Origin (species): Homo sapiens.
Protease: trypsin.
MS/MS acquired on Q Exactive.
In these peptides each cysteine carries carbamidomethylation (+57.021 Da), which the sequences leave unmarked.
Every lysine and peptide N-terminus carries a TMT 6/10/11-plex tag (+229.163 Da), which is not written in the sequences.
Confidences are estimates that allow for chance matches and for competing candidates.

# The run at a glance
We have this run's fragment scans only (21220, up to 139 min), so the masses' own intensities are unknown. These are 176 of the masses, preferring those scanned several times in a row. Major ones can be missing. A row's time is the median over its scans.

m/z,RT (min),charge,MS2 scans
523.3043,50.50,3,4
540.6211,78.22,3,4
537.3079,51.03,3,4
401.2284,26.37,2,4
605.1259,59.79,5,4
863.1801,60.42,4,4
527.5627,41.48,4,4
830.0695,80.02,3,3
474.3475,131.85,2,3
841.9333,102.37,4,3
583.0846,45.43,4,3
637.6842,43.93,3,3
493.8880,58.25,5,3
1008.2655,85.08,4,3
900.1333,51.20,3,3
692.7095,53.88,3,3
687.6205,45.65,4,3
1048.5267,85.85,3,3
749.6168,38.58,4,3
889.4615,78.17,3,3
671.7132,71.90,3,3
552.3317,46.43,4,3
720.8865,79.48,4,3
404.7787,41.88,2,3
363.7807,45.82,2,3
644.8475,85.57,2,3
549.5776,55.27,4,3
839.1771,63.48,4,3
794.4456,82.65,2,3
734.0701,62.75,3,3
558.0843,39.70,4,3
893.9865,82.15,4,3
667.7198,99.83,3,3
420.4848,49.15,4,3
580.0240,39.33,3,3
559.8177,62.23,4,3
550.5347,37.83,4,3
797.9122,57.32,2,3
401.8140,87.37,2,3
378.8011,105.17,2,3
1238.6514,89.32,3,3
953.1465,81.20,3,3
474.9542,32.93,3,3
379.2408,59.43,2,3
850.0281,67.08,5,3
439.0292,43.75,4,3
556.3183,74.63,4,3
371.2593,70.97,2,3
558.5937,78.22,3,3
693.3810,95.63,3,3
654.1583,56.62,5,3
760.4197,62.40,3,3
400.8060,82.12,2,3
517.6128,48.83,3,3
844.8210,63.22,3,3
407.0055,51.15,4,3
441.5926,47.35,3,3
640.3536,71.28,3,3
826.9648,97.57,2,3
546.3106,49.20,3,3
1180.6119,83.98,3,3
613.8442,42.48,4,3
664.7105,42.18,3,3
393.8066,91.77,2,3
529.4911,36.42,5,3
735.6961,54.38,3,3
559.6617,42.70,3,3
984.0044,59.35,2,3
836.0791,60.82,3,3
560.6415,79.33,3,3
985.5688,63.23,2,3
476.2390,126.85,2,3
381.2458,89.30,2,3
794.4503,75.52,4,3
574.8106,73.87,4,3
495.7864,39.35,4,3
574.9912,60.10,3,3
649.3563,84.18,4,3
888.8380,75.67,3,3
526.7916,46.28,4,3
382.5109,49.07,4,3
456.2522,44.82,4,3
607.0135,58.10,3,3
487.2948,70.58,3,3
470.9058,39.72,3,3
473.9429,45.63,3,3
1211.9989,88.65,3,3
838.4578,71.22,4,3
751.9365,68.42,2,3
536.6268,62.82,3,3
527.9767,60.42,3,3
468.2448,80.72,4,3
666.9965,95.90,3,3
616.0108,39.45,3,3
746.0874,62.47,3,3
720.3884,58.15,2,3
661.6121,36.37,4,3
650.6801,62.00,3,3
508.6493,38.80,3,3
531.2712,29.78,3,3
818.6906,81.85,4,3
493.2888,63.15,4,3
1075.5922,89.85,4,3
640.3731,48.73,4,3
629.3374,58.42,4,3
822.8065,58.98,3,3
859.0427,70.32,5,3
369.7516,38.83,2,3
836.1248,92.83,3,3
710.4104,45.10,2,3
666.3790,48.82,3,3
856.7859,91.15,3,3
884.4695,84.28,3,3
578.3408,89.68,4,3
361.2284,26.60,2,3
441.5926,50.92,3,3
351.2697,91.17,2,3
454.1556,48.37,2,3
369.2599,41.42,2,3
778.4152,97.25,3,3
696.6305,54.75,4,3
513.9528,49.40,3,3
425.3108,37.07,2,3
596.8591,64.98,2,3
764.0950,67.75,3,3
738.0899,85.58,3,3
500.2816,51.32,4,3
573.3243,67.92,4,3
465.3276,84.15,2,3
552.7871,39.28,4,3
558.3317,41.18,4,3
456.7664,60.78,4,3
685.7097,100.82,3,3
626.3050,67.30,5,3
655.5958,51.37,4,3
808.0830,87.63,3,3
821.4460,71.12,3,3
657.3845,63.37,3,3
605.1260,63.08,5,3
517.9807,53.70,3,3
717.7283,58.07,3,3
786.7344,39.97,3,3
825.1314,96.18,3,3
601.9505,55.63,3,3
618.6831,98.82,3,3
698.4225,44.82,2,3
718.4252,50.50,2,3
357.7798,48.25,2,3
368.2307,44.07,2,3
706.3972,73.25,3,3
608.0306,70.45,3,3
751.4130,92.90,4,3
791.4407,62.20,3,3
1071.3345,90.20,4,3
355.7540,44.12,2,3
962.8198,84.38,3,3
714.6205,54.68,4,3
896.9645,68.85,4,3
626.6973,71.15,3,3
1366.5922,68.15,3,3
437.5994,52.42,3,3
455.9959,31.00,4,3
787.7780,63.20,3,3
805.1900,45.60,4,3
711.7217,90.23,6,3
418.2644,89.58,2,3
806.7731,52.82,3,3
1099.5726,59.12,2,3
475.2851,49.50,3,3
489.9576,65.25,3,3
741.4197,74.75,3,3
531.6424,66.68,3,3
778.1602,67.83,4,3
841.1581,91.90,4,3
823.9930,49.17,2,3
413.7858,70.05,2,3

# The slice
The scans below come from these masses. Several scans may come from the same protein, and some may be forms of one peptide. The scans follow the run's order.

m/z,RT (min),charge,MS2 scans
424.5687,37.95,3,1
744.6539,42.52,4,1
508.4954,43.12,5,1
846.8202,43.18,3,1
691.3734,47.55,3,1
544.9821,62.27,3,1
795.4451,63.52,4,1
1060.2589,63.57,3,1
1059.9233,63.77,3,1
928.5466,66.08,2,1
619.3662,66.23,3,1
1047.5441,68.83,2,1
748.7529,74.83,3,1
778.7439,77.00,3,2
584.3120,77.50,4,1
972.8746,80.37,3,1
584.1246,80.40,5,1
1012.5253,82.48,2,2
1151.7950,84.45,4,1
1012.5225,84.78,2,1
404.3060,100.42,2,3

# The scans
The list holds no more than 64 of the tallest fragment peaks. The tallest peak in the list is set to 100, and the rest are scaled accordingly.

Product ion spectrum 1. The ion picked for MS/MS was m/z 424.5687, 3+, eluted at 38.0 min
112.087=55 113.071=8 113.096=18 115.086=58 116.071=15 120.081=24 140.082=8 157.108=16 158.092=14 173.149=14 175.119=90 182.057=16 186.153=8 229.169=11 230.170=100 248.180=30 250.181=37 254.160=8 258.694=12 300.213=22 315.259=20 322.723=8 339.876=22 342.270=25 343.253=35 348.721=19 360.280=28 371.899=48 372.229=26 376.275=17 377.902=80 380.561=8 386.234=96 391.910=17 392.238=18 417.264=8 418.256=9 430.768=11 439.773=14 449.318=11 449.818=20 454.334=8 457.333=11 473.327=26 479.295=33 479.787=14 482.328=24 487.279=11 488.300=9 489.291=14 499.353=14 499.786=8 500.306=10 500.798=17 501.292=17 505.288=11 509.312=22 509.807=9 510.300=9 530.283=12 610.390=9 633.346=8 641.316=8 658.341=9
Sequences that fit:
1) LRQS[+79.9663]FRR (95%)
Source protein: Protein numb homolog (NUMB, P49757) (or a close relative)
Interpreted peaks: 112.087 imm. R-NH3; 120.081 imm. F; 157.108 y1-H2O; 158.092 y1-NH3; 175.119 y1; 230.170 whole tag; 250.181 b2++; 315.259 a1; 343.253 b1; 348.721 b4-H3PO4++; 391.910 p-H3PO4+++; 482.328 b2-NH3; 499.353 b2; 500.306 b6-H3PO4++; 610.390 b3-NH3

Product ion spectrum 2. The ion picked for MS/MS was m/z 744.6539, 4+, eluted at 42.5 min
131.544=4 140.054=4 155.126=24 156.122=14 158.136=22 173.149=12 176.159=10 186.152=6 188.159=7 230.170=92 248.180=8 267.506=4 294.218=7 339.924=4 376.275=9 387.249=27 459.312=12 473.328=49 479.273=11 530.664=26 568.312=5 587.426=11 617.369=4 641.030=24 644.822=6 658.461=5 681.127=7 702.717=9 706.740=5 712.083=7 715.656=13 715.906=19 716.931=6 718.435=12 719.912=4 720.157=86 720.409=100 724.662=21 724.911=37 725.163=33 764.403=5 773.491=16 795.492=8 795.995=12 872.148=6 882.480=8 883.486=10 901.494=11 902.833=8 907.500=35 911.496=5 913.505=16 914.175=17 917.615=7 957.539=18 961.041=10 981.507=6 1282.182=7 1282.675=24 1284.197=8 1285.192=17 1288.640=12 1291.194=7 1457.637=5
Sequences that fit:
1) KADS[+79.9663]DSEDKGEESKPK (98%)
Source protein: Chromobox protein homolog 1 (CBX1, P83916)
Interpreted peaks: 230.170 whole tag; 294.218 b1++; 376.275 y1; 387.249 b3++; 459.312 y4++; 473.328 y2; 479.273 b5-H3PO4++; 530.664 y8+++; 587.426 b1; 641.030 y11+++; 644.822 b8-H3PO4++; 658.461 b2; 720.157 p-H3PO4++++; 720.409 p-H3PO4++++ 13C; 773.491 b3; 795.492 y8++; 795.995 y8++ 13C; 917.615 y4; 957.539 b5-H3PO4; 961.041 y11++; 1288.640 b8-H3PO4

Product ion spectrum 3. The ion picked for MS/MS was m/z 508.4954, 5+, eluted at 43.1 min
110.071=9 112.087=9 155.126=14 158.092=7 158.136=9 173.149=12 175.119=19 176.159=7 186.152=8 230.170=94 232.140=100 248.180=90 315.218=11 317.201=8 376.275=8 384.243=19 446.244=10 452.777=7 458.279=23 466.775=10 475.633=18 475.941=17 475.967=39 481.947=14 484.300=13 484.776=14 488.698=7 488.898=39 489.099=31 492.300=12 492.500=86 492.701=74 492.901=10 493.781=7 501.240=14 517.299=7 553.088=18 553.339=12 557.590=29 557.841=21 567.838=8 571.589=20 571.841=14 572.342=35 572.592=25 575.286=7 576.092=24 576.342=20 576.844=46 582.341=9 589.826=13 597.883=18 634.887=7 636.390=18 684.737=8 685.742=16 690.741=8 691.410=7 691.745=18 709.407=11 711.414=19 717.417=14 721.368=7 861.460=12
Sequences that fit:
1) SEEKT[+79.9663]PIKKPGDGR (99%)
Source protein: Double-stranded RNA-binding protein Staufen homolog 1 (STAU1, O95793)
Interpreted peaks: 112.087 imm. R-NH3; 158.092 y1-NH3; 175.119 y1; 230.170 whole tag; 232.140 y2; 317.201 b1; 446.244 b2; 466.775 b4++; 475.967 y9+++; 488.898 p-H3PO4^5; 489.099 p-H3PO4^5 13C; 501.240 y5; 575.286 b3

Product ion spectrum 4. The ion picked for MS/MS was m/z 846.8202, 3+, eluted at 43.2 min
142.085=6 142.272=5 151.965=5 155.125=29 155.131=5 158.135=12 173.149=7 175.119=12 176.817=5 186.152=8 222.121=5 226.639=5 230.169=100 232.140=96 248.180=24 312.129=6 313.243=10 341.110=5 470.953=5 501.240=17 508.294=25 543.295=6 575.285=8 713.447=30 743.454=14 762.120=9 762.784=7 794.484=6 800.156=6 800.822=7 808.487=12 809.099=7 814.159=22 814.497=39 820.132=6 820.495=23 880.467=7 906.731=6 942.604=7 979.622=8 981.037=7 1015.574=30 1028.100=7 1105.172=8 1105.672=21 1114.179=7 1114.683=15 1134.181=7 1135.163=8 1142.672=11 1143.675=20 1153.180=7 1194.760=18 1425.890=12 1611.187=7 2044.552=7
Same neutral mass as scan 3, at another charge and at about the same time. Shared peaks include scan 3's b3, y1, y2 and y5.
Sequences that fit:
1) SEEKT[+79.9663]PIKKPGDGR (90%)
Source protein: Double-stranded RNA-binding protein Staufen homolog 1 (STAU1, O95793)
Interpreted peaks: 175.119 y1; 230.169 whole tag; 232.140 y2; 501.240 y5; 508.294 b5-H3PO4++; 575.285 b3; 713.447 y9++; 814.159 p-H3PO4+++; 814.497 p-H3PO4+++ 13C; 1015.574 b5-H3PO4; 1105.172 b12-H3PO4++; 1425.890 y9

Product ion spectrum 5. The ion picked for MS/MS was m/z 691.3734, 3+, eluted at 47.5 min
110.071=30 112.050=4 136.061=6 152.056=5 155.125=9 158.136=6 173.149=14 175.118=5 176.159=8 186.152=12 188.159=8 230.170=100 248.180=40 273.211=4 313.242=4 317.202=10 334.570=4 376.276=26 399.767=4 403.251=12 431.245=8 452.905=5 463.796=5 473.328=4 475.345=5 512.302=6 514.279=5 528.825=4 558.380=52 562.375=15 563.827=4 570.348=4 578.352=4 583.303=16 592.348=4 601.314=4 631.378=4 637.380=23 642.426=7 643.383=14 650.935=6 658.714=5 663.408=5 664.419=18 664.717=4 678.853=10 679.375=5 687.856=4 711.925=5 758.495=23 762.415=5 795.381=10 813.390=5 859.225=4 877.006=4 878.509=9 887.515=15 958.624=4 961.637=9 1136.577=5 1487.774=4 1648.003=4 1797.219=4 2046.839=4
Sequences that fit:
1) SNM[+15.9949]S[+79.9663]PDKPVSVK (99%)
Source protein: a variant or close relative of Sodium bicarbonate cotransporter 3 (SLC4A7, Q9Y6M7)
Interpreted peaks: 230.170 whole tag; 317.202 b1; 376.276 y1; 403.251 a2; 431.245 b2; 475.345 y2; 514.279 b3-CH4SO; 558.380 y6++; 562.375 y3; 570.348 internal-PDK; 658.714 p-H3PO4+++; 664.419 y8++; 758.495 y5

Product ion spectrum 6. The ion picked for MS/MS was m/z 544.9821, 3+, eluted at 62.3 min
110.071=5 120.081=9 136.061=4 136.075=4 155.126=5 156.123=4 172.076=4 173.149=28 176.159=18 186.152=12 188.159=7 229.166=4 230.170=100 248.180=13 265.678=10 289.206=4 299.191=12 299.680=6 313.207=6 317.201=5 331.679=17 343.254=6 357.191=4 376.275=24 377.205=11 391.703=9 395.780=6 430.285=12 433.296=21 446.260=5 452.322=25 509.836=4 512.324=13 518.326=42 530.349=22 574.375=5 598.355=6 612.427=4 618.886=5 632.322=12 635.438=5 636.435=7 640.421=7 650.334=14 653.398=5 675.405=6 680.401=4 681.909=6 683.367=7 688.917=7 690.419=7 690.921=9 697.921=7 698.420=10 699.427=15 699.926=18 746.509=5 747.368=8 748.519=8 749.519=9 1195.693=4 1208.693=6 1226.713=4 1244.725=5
Sequences that fit:
1) S[+79.9663]FADIGKK (90%)
Source protein: Sodium bicarbonate cotransporter 3 (SLC4A7, Q9Y6M7) (or a close relative)
Interpreted peaks: 120.081 imm. F; 230.170 whole tag; 376.275 y1; 395.780 y3++; 446.260 b2-H3PO4; 452.322 y4++; 509.836 y5++; 512.324 p-H3PO4+++; 618.886 y7++; 632.322 b4-H3PO4

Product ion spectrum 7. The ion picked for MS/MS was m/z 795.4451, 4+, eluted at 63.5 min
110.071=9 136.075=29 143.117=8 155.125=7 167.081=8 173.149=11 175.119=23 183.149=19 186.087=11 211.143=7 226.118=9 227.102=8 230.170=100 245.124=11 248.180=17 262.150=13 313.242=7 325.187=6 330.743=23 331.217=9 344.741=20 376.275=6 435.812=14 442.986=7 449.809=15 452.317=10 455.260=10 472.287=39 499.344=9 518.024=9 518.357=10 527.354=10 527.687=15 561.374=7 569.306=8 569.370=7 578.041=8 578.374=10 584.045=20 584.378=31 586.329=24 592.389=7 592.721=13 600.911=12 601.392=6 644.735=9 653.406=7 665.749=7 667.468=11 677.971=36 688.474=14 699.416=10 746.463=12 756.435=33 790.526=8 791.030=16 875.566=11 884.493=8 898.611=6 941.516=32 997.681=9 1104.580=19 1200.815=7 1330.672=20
Sequences that fit:
1) TKPIVKPQTS[+79.9663]PEYGQGINPISR picked at isotope +1 (85%)
2) TKPIVKPQT[+79.9663]SPEYGQGINPISR picked at isotope +1 (10%)
Positional isomers that this scan does not fully resolve.
Source protein: Double-stranded RNA-binding protein Staufen homolog 1 (STAU1, O95793)
Interpreted peaks under the best match: 136.075 imm. Y; 175.119 y1; 183.149 internal-PI-CO; 186.087 internal-GQ; 211.143 internal-PI; 226.118 internal-PQ; 227.102 internal-PE; 230.170 whole tag; 245.124 y2-NH3; 262.150 y2; 325.187 internal-INP; 331.217 b1; 344.741 b2++; 449.809 b4++; 452.317 b6+++; 455.260 y4-NH3; 472.287 y4; 499.344 b5++; 527.354 b8+++; 527.687 b8+++ 13C; 569.306 y5-NH3; 586.329 y5; 667.468 internal-KPIV; 677.971 b6++; 688.474 b2; 699.416 y6; 756.435 y7; 790.526 b8++; 791.030 b8++ 13C; 875.566 b10-H3PO4++; 884.493 y8; 898.611 b4; 941.516 y9; 997.681 b5; 1104.580 y10; 1330.672 y12

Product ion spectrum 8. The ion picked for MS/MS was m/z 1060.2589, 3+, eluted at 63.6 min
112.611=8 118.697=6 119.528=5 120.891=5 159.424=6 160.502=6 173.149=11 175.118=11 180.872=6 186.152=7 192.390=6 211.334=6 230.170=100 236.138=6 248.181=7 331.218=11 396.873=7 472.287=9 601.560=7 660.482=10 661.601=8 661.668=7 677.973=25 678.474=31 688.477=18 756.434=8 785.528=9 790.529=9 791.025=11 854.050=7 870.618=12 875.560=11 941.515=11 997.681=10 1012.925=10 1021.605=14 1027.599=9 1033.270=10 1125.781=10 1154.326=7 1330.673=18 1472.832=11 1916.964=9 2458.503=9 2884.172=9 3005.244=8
Sequences that fit:
1) TKPIVKPQTS[+79.9663]PEYGQGINPISR picked at isotope +1 (95%)
2) TKPIVKPQT[+79.9663]SPEYGQGINPISR picked at isotope +1 (5%)
Positional isomers that this scan does not fully resolve.
Source protein: Double-stranded RNA-binding protein Staufen homolog 1 (STAU1, O95793)
Interpreted peaks under the best match: 175.118 y1; 230.170 whole tag; 331.218 b1; 472.287 y4; 660.482 a2; 677.973 b6++; 678.474 b6++ 13C; 688.477 b2; 756.434 y7; 785.528 b3; 790.529 b8++; 791.025 b8++ 13C; 875.560 b10-H3PO4++; 941.515 y9; 997.681 b5; 1330.673 y12

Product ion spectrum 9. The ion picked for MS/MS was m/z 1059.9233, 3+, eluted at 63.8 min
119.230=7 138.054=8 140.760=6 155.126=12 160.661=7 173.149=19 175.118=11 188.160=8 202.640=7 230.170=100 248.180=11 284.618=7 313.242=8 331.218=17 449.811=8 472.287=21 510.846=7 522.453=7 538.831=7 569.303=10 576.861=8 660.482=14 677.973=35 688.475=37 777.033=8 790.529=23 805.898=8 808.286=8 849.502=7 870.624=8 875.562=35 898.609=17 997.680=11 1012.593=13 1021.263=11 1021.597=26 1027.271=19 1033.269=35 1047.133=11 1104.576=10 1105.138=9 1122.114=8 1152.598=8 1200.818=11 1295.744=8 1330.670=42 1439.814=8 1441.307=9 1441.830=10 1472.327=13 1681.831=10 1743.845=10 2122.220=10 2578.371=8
Sequences that fit:
1) TKPIVKPQTS[+79.9663]PEYGQGINPISR (90%)
Source protein: Double-stranded RNA-binding protein Staufen homolog 1 (STAU1, O95793)
Interpreted peaks: 175.118 y1; 230.170 whole tag; 331.218 b1; 449.811 b4++; 472.287 y4; 569.303 y5-NH3; 660.482 a2; 677.973 b6++; 688.475 b2; 790.529 b8++; 875.562 b10-H3PO4++; 898.609 b4; 997.680 b5; 1027.271 p-H3PO4+++; 1104.576 y10; 1330.670 y12

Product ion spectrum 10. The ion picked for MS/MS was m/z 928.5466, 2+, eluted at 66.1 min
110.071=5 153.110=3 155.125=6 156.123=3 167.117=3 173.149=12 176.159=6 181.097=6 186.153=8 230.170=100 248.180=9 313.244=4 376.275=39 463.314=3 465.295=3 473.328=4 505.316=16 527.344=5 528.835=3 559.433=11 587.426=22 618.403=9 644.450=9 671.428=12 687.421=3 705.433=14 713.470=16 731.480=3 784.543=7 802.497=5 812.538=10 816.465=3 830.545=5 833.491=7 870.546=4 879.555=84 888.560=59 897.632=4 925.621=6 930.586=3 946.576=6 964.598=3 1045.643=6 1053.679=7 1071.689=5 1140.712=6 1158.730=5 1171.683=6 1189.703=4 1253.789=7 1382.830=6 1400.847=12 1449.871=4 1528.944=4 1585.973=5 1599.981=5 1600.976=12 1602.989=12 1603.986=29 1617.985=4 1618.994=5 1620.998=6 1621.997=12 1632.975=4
Sequences that fit:
1) KGS[+79.9663]VLQSIEK (99%)
Source protein: Ligand-dependent nuclear receptor-interacting factor 1 (LRIF1, Q5T3J3)
Interpreted peaks: 230.170 whole tag; 376.275 y1; 463.314 b5-H3PO4++; 505.316 y2; 527.344 b6-H3PO4++; 559.433 a1; 587.426 b1; 618.403 y3; 644.450 b2; 687.421 y4-H2O; 705.433 y4; 713.470 b3-H3PO4; 812.538 b4-H3PO4; 816.465 y5-NH3; 833.491 y5; 879.555 p-H3PO4++; 925.621 b5-H3PO4; 946.576 y6; 1045.643 y7; 1053.679 b6-H3PO4; 1140.712 b7-H3PO4; 1171.683 y9-H3PO4; 1253.789 b8-H3PO4; 1382.830 b9-H3PO4

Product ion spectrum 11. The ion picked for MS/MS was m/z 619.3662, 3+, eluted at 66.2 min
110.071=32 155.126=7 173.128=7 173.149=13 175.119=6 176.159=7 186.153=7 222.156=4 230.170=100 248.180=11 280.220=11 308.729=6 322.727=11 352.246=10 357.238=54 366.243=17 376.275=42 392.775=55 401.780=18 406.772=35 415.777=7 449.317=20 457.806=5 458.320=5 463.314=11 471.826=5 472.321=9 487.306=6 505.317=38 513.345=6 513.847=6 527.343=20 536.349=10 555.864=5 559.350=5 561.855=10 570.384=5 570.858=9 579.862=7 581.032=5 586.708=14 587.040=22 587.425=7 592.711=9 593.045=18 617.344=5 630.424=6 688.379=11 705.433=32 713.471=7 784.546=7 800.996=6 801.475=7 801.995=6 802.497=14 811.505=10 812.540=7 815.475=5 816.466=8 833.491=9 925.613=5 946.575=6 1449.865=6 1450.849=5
Same neutral mass as scan 10, at another charge and at about the same time. Recurring here: scan 10's b1, y1, y2, y4, y5 and y6.
Sequences that fit:
1) KGS[+79.9663]VLQSIEK (99%)
Source protein: Ligand-dependent nuclear receptor-interacting factor 1 (LRIF1, Q5T3J3)
Interpreted peaks: 230.170 whole tag; 322.727 b2++; 357.238 b3-H3PO4++; 376.275 y1; 406.772 b4-H3PO4++; 463.314 b5-H3PO4++; 487.306 y2-H2O; 505.317 y2; 527.343 b6-H3PO4++; 570.858 b7-H3PO4++; 586.708 p-H3PO4+++; 587.040 p-H3PO4+++ 13C; 587.425 b1; 705.433 y4; 713.471 b3-H3PO4; 812.540 b4-H3PO4; 815.475 y5-H2O; 816.466 y5-NH3; 833.491 y5; 925.613 b5-H3PO4; 946.575 y6

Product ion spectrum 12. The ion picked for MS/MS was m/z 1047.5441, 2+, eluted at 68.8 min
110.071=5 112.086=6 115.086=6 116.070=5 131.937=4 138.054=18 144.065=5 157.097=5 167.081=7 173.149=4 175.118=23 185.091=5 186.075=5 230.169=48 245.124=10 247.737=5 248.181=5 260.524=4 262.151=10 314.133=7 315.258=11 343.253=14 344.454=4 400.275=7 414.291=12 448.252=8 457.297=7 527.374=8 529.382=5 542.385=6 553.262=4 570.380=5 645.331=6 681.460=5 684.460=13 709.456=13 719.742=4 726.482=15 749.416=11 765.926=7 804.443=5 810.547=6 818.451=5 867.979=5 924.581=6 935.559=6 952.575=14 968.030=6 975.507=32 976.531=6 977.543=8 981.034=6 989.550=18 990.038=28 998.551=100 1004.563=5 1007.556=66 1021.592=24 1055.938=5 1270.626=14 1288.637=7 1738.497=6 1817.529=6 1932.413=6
Sequences that fit:
1) LGGLRPES[+79.9663]PESLTSVSR (99%)
Source protein: Coiled-coil domain-containing protein 86 (CCDC86, Q9H6F5)
Interpreted peaks: 112.086 imm. R-NH3; 175.118 y1; 230.169 whole tag; 245.124 y2-NH3; 262.151 y2; 314.133 internal-PES; 315.258 a1; 343.253 b1; 400.275 b2; 448.252 y4; 457.297 b3; 542.385 a4; 570.380 b4; 709.456 b5-NH3; 726.482 b5; 749.416 y7; 818.451 b14-H3PO4++; 867.979 b15-H3PO4++; 924.581 a7; 952.575 b7; 975.507 y9; 998.551 p-H3PO4++; 1021.592 b8-H3PO4; 1270.626 y12-H3PO4

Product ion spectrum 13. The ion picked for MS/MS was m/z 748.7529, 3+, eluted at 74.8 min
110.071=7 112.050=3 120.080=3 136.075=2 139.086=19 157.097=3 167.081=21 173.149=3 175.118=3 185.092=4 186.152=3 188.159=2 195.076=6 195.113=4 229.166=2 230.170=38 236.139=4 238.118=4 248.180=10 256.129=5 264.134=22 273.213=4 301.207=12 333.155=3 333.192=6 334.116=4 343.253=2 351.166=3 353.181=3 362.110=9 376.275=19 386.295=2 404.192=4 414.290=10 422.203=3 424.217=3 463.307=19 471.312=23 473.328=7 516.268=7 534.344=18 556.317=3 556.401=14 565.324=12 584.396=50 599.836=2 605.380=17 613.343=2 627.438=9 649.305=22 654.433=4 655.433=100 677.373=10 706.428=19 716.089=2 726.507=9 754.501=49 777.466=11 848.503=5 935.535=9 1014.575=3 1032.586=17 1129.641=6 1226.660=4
Sequences that fit:
1) ALGLAVPPS[+79.9663]PPSAATAASK (99%)
Source protein: Zinc finger protein 335 (ZNF335, Q9H4Z2)
Interpreted peaks: 157.097 internal-PS-CO; 167.081 internal-PS-H2O; 185.092 internal-PS; 195.113 internal-PP; 230.170 whole tag; 238.118 internal-PSA-H2O; 256.129 internal-PSA; 273.213 a1; 301.207 b1; 353.181 internal-PPSA; 362.110 internal-PPS[+79.9663]; 376.275 y1; 386.295 a2; 414.290 b2; 424.217 internal-PPSAA; 463.307 y2; 471.312 b3; 534.344 y3; 556.317 y10-H2O++; 556.401 a4; 565.324 y10++; 584.396 b4; 599.836 y11-H3PO4++; 605.380 y4; 627.438 a5; 655.433 b5; 706.428 y5; 716.089 p-H3PO4+++; 726.507 a6; 754.501 b6; 777.466 y6; 848.503 y7; 935.535 y8; 1014.575 y9-H2O; 1032.586 y9; 1129.641 y10

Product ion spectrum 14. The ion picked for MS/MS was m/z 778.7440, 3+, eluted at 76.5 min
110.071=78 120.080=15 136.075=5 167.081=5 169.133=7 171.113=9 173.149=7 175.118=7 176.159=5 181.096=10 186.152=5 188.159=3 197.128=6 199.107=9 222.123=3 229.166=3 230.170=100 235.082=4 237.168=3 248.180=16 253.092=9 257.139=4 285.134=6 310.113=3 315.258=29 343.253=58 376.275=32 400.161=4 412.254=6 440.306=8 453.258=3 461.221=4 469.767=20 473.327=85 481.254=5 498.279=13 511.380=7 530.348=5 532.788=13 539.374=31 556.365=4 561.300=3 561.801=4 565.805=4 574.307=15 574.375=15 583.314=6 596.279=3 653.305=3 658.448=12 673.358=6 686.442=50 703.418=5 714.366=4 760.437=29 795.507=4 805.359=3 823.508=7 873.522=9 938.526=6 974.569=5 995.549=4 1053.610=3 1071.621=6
Sequences that fit:
1) IPVFHN[+0.9840]GS[+79.9663]TPTLGETPK (90%)
Source protein: Sodium bicarbonate cotransporter 3 (SLC4A7, Q9Y6M7)
Interpreted peaks: 110.071 imm. H; 120.080 imm. F; 169.133 internal-PV-CO; 171.113 internal-LG; 181.096 internal-TP-H2O; 197.128 internal-PV; 199.107 internal-TP; 230.170 whole tag; 237.168 y2++; 253.092 internal-HN[+0.9840]; 257.139 internal-FH-CO; 285.134 internal-FH; 310.113 internal-HN[+0.9840]G; 315.258 a1; 343.253 b1; 376.275 y1; 400.161 internal-FHN[+0.9840]; 412.254 b5++; 440.306 b2; 469.767 b6++; 473.327 y2; 481.254 internal-PVFH; 498.279 b7++; 511.380 a3; 532.788 b8-H3PO4++; 539.374 b3; 556.365 y3-H2O; 574.375 y3; 583.314 b9-H3PO4++; 596.279 internal-PVFHN[+0.9840]; 653.305 internal-PVFHN[+0.9840]G; 658.448 a4; 686.442 b4; 703.418 y4; 760.437 y5; 795.507 a5; 823.508 b5; 873.522 y6; 938.526 b6; 974.569 y7; 995.549 b7; 1053.610 y8-H2O; 1071.621 y8

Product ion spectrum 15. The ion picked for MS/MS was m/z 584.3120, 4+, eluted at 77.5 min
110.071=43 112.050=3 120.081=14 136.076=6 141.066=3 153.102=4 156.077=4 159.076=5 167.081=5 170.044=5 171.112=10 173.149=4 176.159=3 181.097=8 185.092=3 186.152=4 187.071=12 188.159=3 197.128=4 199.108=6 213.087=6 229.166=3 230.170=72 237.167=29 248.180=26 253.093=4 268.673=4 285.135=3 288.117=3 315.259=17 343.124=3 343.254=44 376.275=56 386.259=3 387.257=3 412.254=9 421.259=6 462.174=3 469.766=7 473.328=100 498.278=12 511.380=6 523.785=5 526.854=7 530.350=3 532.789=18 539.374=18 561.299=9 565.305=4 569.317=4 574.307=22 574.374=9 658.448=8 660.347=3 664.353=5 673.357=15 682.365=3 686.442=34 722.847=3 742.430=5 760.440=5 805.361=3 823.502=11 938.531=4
The same neutral mass as scan 14, at another charge. Recurring here: scan 14's b6, b6++, b7++, y1, y2, y2++, y3 and y5.
Sequences that fit:
1) IPVFHN[+0.9840]GS[+79.9663]TPTLGETPK (90%)
Source protein: Sodium bicarbonate cotransporter 3 (SLC4A7, Q9Y6M7)
Interpreted peaks: 110.071 imm. H; 120.081 imm. F; 159.076 internal-GE-CO; 171.112 internal-LG; 181.097 internal-TP-H2O; 187.071 internal-GE; 197.128 internal-PV; 199.108 internal-TP; 230.170 whole tag; 237.167 y2++; 253.093 internal-HN[+0.9840]; 285.135 internal-FH; 288.117 internal-GET; 315.259 a1; 343.254 b1; 376.275 y1; 412.254 b5++; 469.766 b6++; 473.328 y2; 498.278 b7++; 511.380 a3; 532.789 b8-H3PO4++; 539.374 b3; 574.374 y3; 658.448 a4; 682.365 b11-H3PO4++; 686.442 b4; 742.430 y5-H2O; 760.440 y5; 823.502 b5; 938.531 b6

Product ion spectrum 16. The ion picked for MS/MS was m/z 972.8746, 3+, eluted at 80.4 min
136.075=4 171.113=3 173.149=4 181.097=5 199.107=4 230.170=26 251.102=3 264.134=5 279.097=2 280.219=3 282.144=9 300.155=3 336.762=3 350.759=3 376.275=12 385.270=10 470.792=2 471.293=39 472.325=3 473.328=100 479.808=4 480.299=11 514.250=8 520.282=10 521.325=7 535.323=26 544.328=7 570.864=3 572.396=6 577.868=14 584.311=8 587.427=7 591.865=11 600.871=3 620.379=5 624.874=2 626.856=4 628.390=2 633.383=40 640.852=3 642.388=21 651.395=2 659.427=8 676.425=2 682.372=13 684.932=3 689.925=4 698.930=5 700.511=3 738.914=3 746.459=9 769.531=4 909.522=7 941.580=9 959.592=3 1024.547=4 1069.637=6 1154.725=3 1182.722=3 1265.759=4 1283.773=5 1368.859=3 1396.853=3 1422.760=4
Sequences that fit:
1) KLS[+79.9663]GDQITLPTTVDYSSVPK (90%)
Source protein: Receptor-binding cancer antigen expressed on SiSo cells (EBAG9, O00559)
Interpreted peaks: 136.075 imm. Y; 171.113 internal-PT-CO; 181.097 internal-PT-H2O; 199.107 internal-PT; 230.170 whole tag; 251.102 internal-YS; 279.097 internal-DY; 282.144 internal-PTT-H2O; 300.155 internal-PTT; 350.759 b2++; 376.275 y1; 385.270 b3-H3PO4++; 471.293 b5-H3PO4++; 473.328 y2; 514.250 internal-PTTVD; 520.282 b5++; 535.323 b6-H3PO4++; 572.396 y3; 584.311 b6++; 587.427 b1; 591.865 b7-H3PO4++; 640.852 b7++; 642.388 b8-H3PO4++; 659.427 y4; 682.372 b8-H2O++; 698.930 b9-H3PO4++; 700.511 b2; 738.914 b9-H2O++; 746.459 y5; 769.531 b3-H3PO4; 909.522 y6; 941.580 b5-H3PO4; 1024.547 y7; 1069.637 b6-H3PO4; 1182.722 b7-H3PO4; 1283.773 b8-H3PO4; 1396.853 b9-H3PO4; 1422.760 y11

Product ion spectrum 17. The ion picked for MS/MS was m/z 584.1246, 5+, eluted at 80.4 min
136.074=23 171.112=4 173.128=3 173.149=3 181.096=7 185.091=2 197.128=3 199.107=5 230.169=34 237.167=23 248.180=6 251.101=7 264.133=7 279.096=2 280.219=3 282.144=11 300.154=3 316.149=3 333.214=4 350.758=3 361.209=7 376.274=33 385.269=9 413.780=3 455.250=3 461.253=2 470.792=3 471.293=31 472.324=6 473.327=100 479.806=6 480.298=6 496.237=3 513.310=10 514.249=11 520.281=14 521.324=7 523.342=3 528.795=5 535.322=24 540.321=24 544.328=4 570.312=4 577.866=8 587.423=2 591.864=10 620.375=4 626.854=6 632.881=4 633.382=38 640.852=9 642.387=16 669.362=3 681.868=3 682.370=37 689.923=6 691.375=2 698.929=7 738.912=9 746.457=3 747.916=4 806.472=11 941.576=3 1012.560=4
Same neutral mass as scan 16, in a different charge state and at about the same time. Recurring here: that scan's b1, b2++, b5++, b7++, y1, y2 and y5.
Sequences that fit:
1) KLS[+79.9663]GDQITLPTTVDYSSVPK (99%)
Source protein: Receptor-binding cancer antigen expressed on SiSo cells (EBAG9, O00559)
Interpreted peaks: 136.074 imm. Y; 171.112 internal-PT-CO; 181.096 internal-PT-H2O; 197.128 internal-VP; 199.107 internal-PT; 230.169 whole tag; 237.167 y2++; 251.101 internal-YS; 279.096 internal-DY; 282.144 internal-PTT-H2O; 300.154 internal-PTT; 316.149 internal-TVD; 350.758 b2++; 376.274 y1; 385.269 b3-H3PO4++; 413.780 b4-H3PO4++; 471.293 b5-H3PO4++; 473.327 y2; 514.249 internal-PTTVD; 520.281 b5++; 535.322 b6-H3PO4++; 587.423 b1; 591.864 b7-H3PO4++; 640.852 b7++; 642.387 b8-H3PO4++; 682.370 b8-H2O++; 691.375 b8++; 698.929 b9-H3PO4++; 738.912 b9-H2O++; 746.457 y5; 747.916 b9++; 941.576 b5-H3PO4

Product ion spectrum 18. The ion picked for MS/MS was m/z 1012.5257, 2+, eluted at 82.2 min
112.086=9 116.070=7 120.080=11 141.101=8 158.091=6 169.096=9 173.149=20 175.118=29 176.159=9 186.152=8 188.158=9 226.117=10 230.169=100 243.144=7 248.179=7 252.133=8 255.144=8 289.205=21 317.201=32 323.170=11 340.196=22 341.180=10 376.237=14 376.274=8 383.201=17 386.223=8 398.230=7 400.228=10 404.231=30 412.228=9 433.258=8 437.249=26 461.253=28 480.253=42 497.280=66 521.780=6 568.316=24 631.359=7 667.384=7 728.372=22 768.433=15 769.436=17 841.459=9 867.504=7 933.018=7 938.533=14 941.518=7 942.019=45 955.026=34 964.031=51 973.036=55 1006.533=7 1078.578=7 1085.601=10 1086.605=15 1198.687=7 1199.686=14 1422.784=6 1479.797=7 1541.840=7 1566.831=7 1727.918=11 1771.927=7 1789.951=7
Sequences that fit:
1) SSGPTS[+79.9663]LFAVTVAPPGAR (55%)
2) SSGPT[+79.9663]SLFAVTVAPPGAR (40%)
Positional isomers that this scan does not fully resolve.
Source protein: Heterogeneous nuclear ribonucleoprotein U (HNRNPU, Q00839)
Interpreted peaks under the best match: 112.086 imm. R-NH3; 120.080 imm. F; 141.101 internal-AP-CO; 158.091 y1-NH3; 169.096 internal-AP; 175.118 y1; 226.117 internal-PGA; 230.169 whole tag; 252.133 internal-PPG; 289.205 a1; 317.201 b1; 323.170 internal-APPG; 376.237 a2; 383.201 y4-NH3; 386.223 b2-H2O; 400.228 y4; 404.231 b2; 433.258 a3; 461.253 b3; 480.253 y5-NH3; 497.280 y5; 568.316 y6; 667.384 y7; 728.372 b6-H3PO4; 768.433 y8; 841.459 b7-H3PO4; 867.504 y9; 938.533 y10; 1085.601 y11; 1198.687 y12

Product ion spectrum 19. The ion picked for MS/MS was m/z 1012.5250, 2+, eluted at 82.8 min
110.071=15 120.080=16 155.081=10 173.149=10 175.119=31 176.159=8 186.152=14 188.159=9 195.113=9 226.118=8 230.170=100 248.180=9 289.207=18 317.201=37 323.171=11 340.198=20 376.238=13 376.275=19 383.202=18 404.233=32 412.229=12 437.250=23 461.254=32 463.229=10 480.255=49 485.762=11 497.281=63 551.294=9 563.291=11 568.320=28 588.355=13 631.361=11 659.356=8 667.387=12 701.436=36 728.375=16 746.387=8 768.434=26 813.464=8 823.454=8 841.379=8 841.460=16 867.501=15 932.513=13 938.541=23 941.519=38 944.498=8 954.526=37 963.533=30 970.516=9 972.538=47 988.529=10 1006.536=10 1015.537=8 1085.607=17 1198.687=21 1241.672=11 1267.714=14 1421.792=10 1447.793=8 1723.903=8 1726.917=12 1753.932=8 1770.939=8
Sequences that fit:
1) SSGPTS[+79.9663]LFAVTVAPPGAR (99%)
Source protein: Heterogeneous nuclear ribonucleoprotein U (HNRNPU, Q00839)
Interpreted peaks: 120.080 imm. F; 155.081 internal-GP; 175.119 y1; 195.113 internal-PP; 226.118 internal-PGA; 230.170 whole tag; 289.207 a1; 317.201 b1; 323.171 internal-APPG; 376.238 a2; 383.202 y4-NH3; 404.233 b2; 461.254 b3; 480.255 y5-NH3; 497.281 y5; 551.294 y6-NH3; 568.320 y6; 631.361 a5; 659.356 b5; 667.387 y7; 728.375 b6-H3PO4; 768.434 y8; 841.460 b7-H3PO4; 867.501 y9; 938.541 y10; 963.533 p-H3PO4++; 988.529 b8-H3PO4; 1085.607 y11; 1198.687 y12; 1267.714 y13-H3PO4

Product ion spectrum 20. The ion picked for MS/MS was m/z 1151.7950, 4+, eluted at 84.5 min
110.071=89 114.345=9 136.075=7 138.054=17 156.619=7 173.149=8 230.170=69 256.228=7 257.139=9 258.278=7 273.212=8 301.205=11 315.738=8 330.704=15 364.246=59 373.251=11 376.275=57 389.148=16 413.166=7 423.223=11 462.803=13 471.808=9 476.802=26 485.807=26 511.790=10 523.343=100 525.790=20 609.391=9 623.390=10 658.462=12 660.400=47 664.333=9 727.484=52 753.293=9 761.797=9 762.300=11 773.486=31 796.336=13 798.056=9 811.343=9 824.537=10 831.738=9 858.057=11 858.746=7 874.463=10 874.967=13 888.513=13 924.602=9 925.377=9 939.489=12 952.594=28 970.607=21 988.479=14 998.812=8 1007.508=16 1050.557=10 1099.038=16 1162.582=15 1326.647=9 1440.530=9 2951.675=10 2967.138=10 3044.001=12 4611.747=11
Sequences that fit:
1) AKS[+79.9663]PQPPVEEEDEHFDDTVVCLDTYNCDLHFK picked at isotope +2 (90%)
Source protein: Heterogeneous nuclear ribonucleoprotein U (HNRNPU, Q00839)
Interpreted peaks: 110.071 imm. H; 136.075 imm. Y; 230.170 whole tag; 273.212 a1; 301.205 b1; 330.704 y3++; 364.246 b3-H3PO4++; 376.275 y1; 389.148 internal-CLD; 423.223 internal-PPVE; 476.802 b5-H3PO4++; 523.343 y2; 525.790 b5++; 623.390 b8-H3PO4++; 658.462 b2; 660.400 y3; 727.484 b3-H3PO4; 773.486 y4; 824.537 b4-H3PO4; 874.463 b12-H3PO4++; 874.967 b12-H3PO4++ 13C; 888.513 y5; 952.594 b5-H3PO4; 1007.508 b14-H3PO4++; 1162.582 y7

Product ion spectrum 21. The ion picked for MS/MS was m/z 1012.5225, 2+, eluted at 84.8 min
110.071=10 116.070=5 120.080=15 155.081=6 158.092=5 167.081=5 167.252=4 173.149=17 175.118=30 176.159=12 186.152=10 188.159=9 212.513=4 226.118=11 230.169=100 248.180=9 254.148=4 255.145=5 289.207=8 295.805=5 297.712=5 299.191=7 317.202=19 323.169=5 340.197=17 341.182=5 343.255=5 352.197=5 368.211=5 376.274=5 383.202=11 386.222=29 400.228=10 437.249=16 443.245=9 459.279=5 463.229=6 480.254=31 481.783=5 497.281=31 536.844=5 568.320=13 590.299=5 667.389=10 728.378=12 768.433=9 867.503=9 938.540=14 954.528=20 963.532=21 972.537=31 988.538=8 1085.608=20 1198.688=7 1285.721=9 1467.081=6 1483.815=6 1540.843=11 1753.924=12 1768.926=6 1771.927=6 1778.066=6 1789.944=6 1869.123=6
Same precursor as scan 19, but 2 min later. A modification may sit on another residue here, which would move the fragments between the two sites. Shared peaks include that scan's y5, y6, y7, y8, y9, y10, y11 and y12.
Sequences that fit:
1) SS[+79.9663]GPTSLFAVTVAPPGAR (85%)
2) S[+79.9663]SGPTSLFAVTVAPPGAR (10%)
Positional isomers that this scan does not fully resolve.
Source protein: Heterogeneous nuclear ribonucleoprotein U (HNRNPU, Q00839)
Interpreted peaks under the best match: 120.080 imm. F; 155.081 internal-GP; 158.092 y1-NH3; 175.118 y1; 226.118 internal-PGA; 230.169 whole tag; 289.207 a1; 317.202 b1; 323.169 internal-APPG; 383.202 y4-NH3; 386.222 b2-H3PO4; 400.228 y4; 443.245 b3-H3PO4; 480.254 y5-NH3; 497.281 y5; 568.320 y6; 667.389 y7; 728.378 b6-H3PO4; 768.433 y8; 867.503 y9; 938.540 y10; 963.532 p-H3PO4++; 1085.608 y11; 1198.688 y12; 1285.721 y13; 1483.815 y15; 1540.843 y16

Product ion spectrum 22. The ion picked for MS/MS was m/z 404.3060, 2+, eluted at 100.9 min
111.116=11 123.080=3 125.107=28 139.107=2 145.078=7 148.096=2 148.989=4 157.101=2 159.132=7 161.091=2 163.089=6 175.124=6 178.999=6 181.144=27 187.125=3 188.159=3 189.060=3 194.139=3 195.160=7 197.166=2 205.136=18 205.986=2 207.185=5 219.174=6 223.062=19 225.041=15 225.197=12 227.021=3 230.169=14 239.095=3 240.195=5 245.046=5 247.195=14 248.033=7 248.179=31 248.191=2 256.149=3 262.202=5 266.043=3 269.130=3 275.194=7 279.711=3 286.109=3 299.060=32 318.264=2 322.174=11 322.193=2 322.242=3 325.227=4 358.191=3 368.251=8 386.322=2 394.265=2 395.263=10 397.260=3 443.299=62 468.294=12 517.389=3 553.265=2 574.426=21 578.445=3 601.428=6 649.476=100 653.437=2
Sequences that fit: no reliable match

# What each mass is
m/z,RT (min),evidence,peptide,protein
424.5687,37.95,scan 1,LRQS[+79.9663]FRR,NUMB (or a close relative)
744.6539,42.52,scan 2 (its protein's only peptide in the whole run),KADS[+79.9663]DSEDKGEESKPK,CBX1 (rests on one peptide)
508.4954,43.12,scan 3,SEEKT[+79.9663]PIKKPGDGR,STAU1
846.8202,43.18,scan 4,SEEKT[+79.9663]PIKKPGDGR,STAU1
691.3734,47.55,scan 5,SNM[+15.9949]S[+79.9663]PDKPVSVK,a variant or close relative of SLC4A7
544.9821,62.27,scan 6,S[+79.9663]FADIGKK,SLC4A7 (or a close relative)
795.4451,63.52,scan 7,TKPIVKPQTS[+79.9663]PEYGQGINPISR picked at isotope +1 (site uncertain),STAU1
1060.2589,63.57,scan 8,TKPIVKPQTS[+79.9663]PEYGQGINPISR picked at isotope +1 (site uncertain),STAU1
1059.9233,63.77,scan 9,TKPIVKPQTS[+79.9663]PEYGQGINPISR,STAU1
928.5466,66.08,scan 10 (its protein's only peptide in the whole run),KGS[+79.9663]VLQSIEK,LRIF1 (rests on one peptide)
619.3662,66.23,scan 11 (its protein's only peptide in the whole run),KGS[+79.9663]VLQSIEK,LRIF1 (rests on one peptide)
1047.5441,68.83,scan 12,LGGLRPES[+79.9663]PESLTSVSR,CCDC86
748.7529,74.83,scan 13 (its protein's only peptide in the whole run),ALGLAVPPS[+79.9663]PPSAATAASK,ZNF335 (rests on one peptide)
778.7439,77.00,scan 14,IPVFHN[+0.9840]GS[+79.9663]TPTLGETPK,SLC4A7
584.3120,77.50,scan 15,IPVFHN[+0.9840]GS[+79.9663]TPTLGETPK,SLC4A7
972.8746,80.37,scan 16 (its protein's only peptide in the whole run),KLS[+79.9663]GDQITLPTTVDYSSVPK,EBAG9 (rests on one peptide)
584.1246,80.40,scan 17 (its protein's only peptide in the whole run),KLS[+79.9663]GDQITLPTTVDYSSVPK,EBAG9 (rests on one peptide)
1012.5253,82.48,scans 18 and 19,SSGPTS[+79.9663]LFAVTVAPPGAR,HNRNPU
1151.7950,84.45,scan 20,AKS[+79.9663]PQPPVEEEDEHFDDTVVCLDTYNCDLHFK picked at isotope +2,HNRNPU
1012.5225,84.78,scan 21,SS[+79.9663]GPTSLFAVTVAPPGAR (site uncertain),HNRNPU
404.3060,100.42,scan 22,not assigned,-

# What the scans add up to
- Scans 3, 4, 7, 8 and 9: 2 peptides of Double-stranded RNA-binding protein Staufen homolog 1 (STAU1, O95793). These scans cover residues 269-290 and 368-381 of its 577 residues.
- Scans 5, 6, 14 and 15: 3 peptides of Sodium bicarbonate cotransporter 3 (SLC4A7, Q9Y6M7) or of its close relatives.
- Scans 18, 19, 20 and 21: 2 peptides of Heterogeneous nuclear ribonucleoprotein U (HNRNPU, Q00839). These scans cover residues 187-204 and 269-300 of its 825 residues.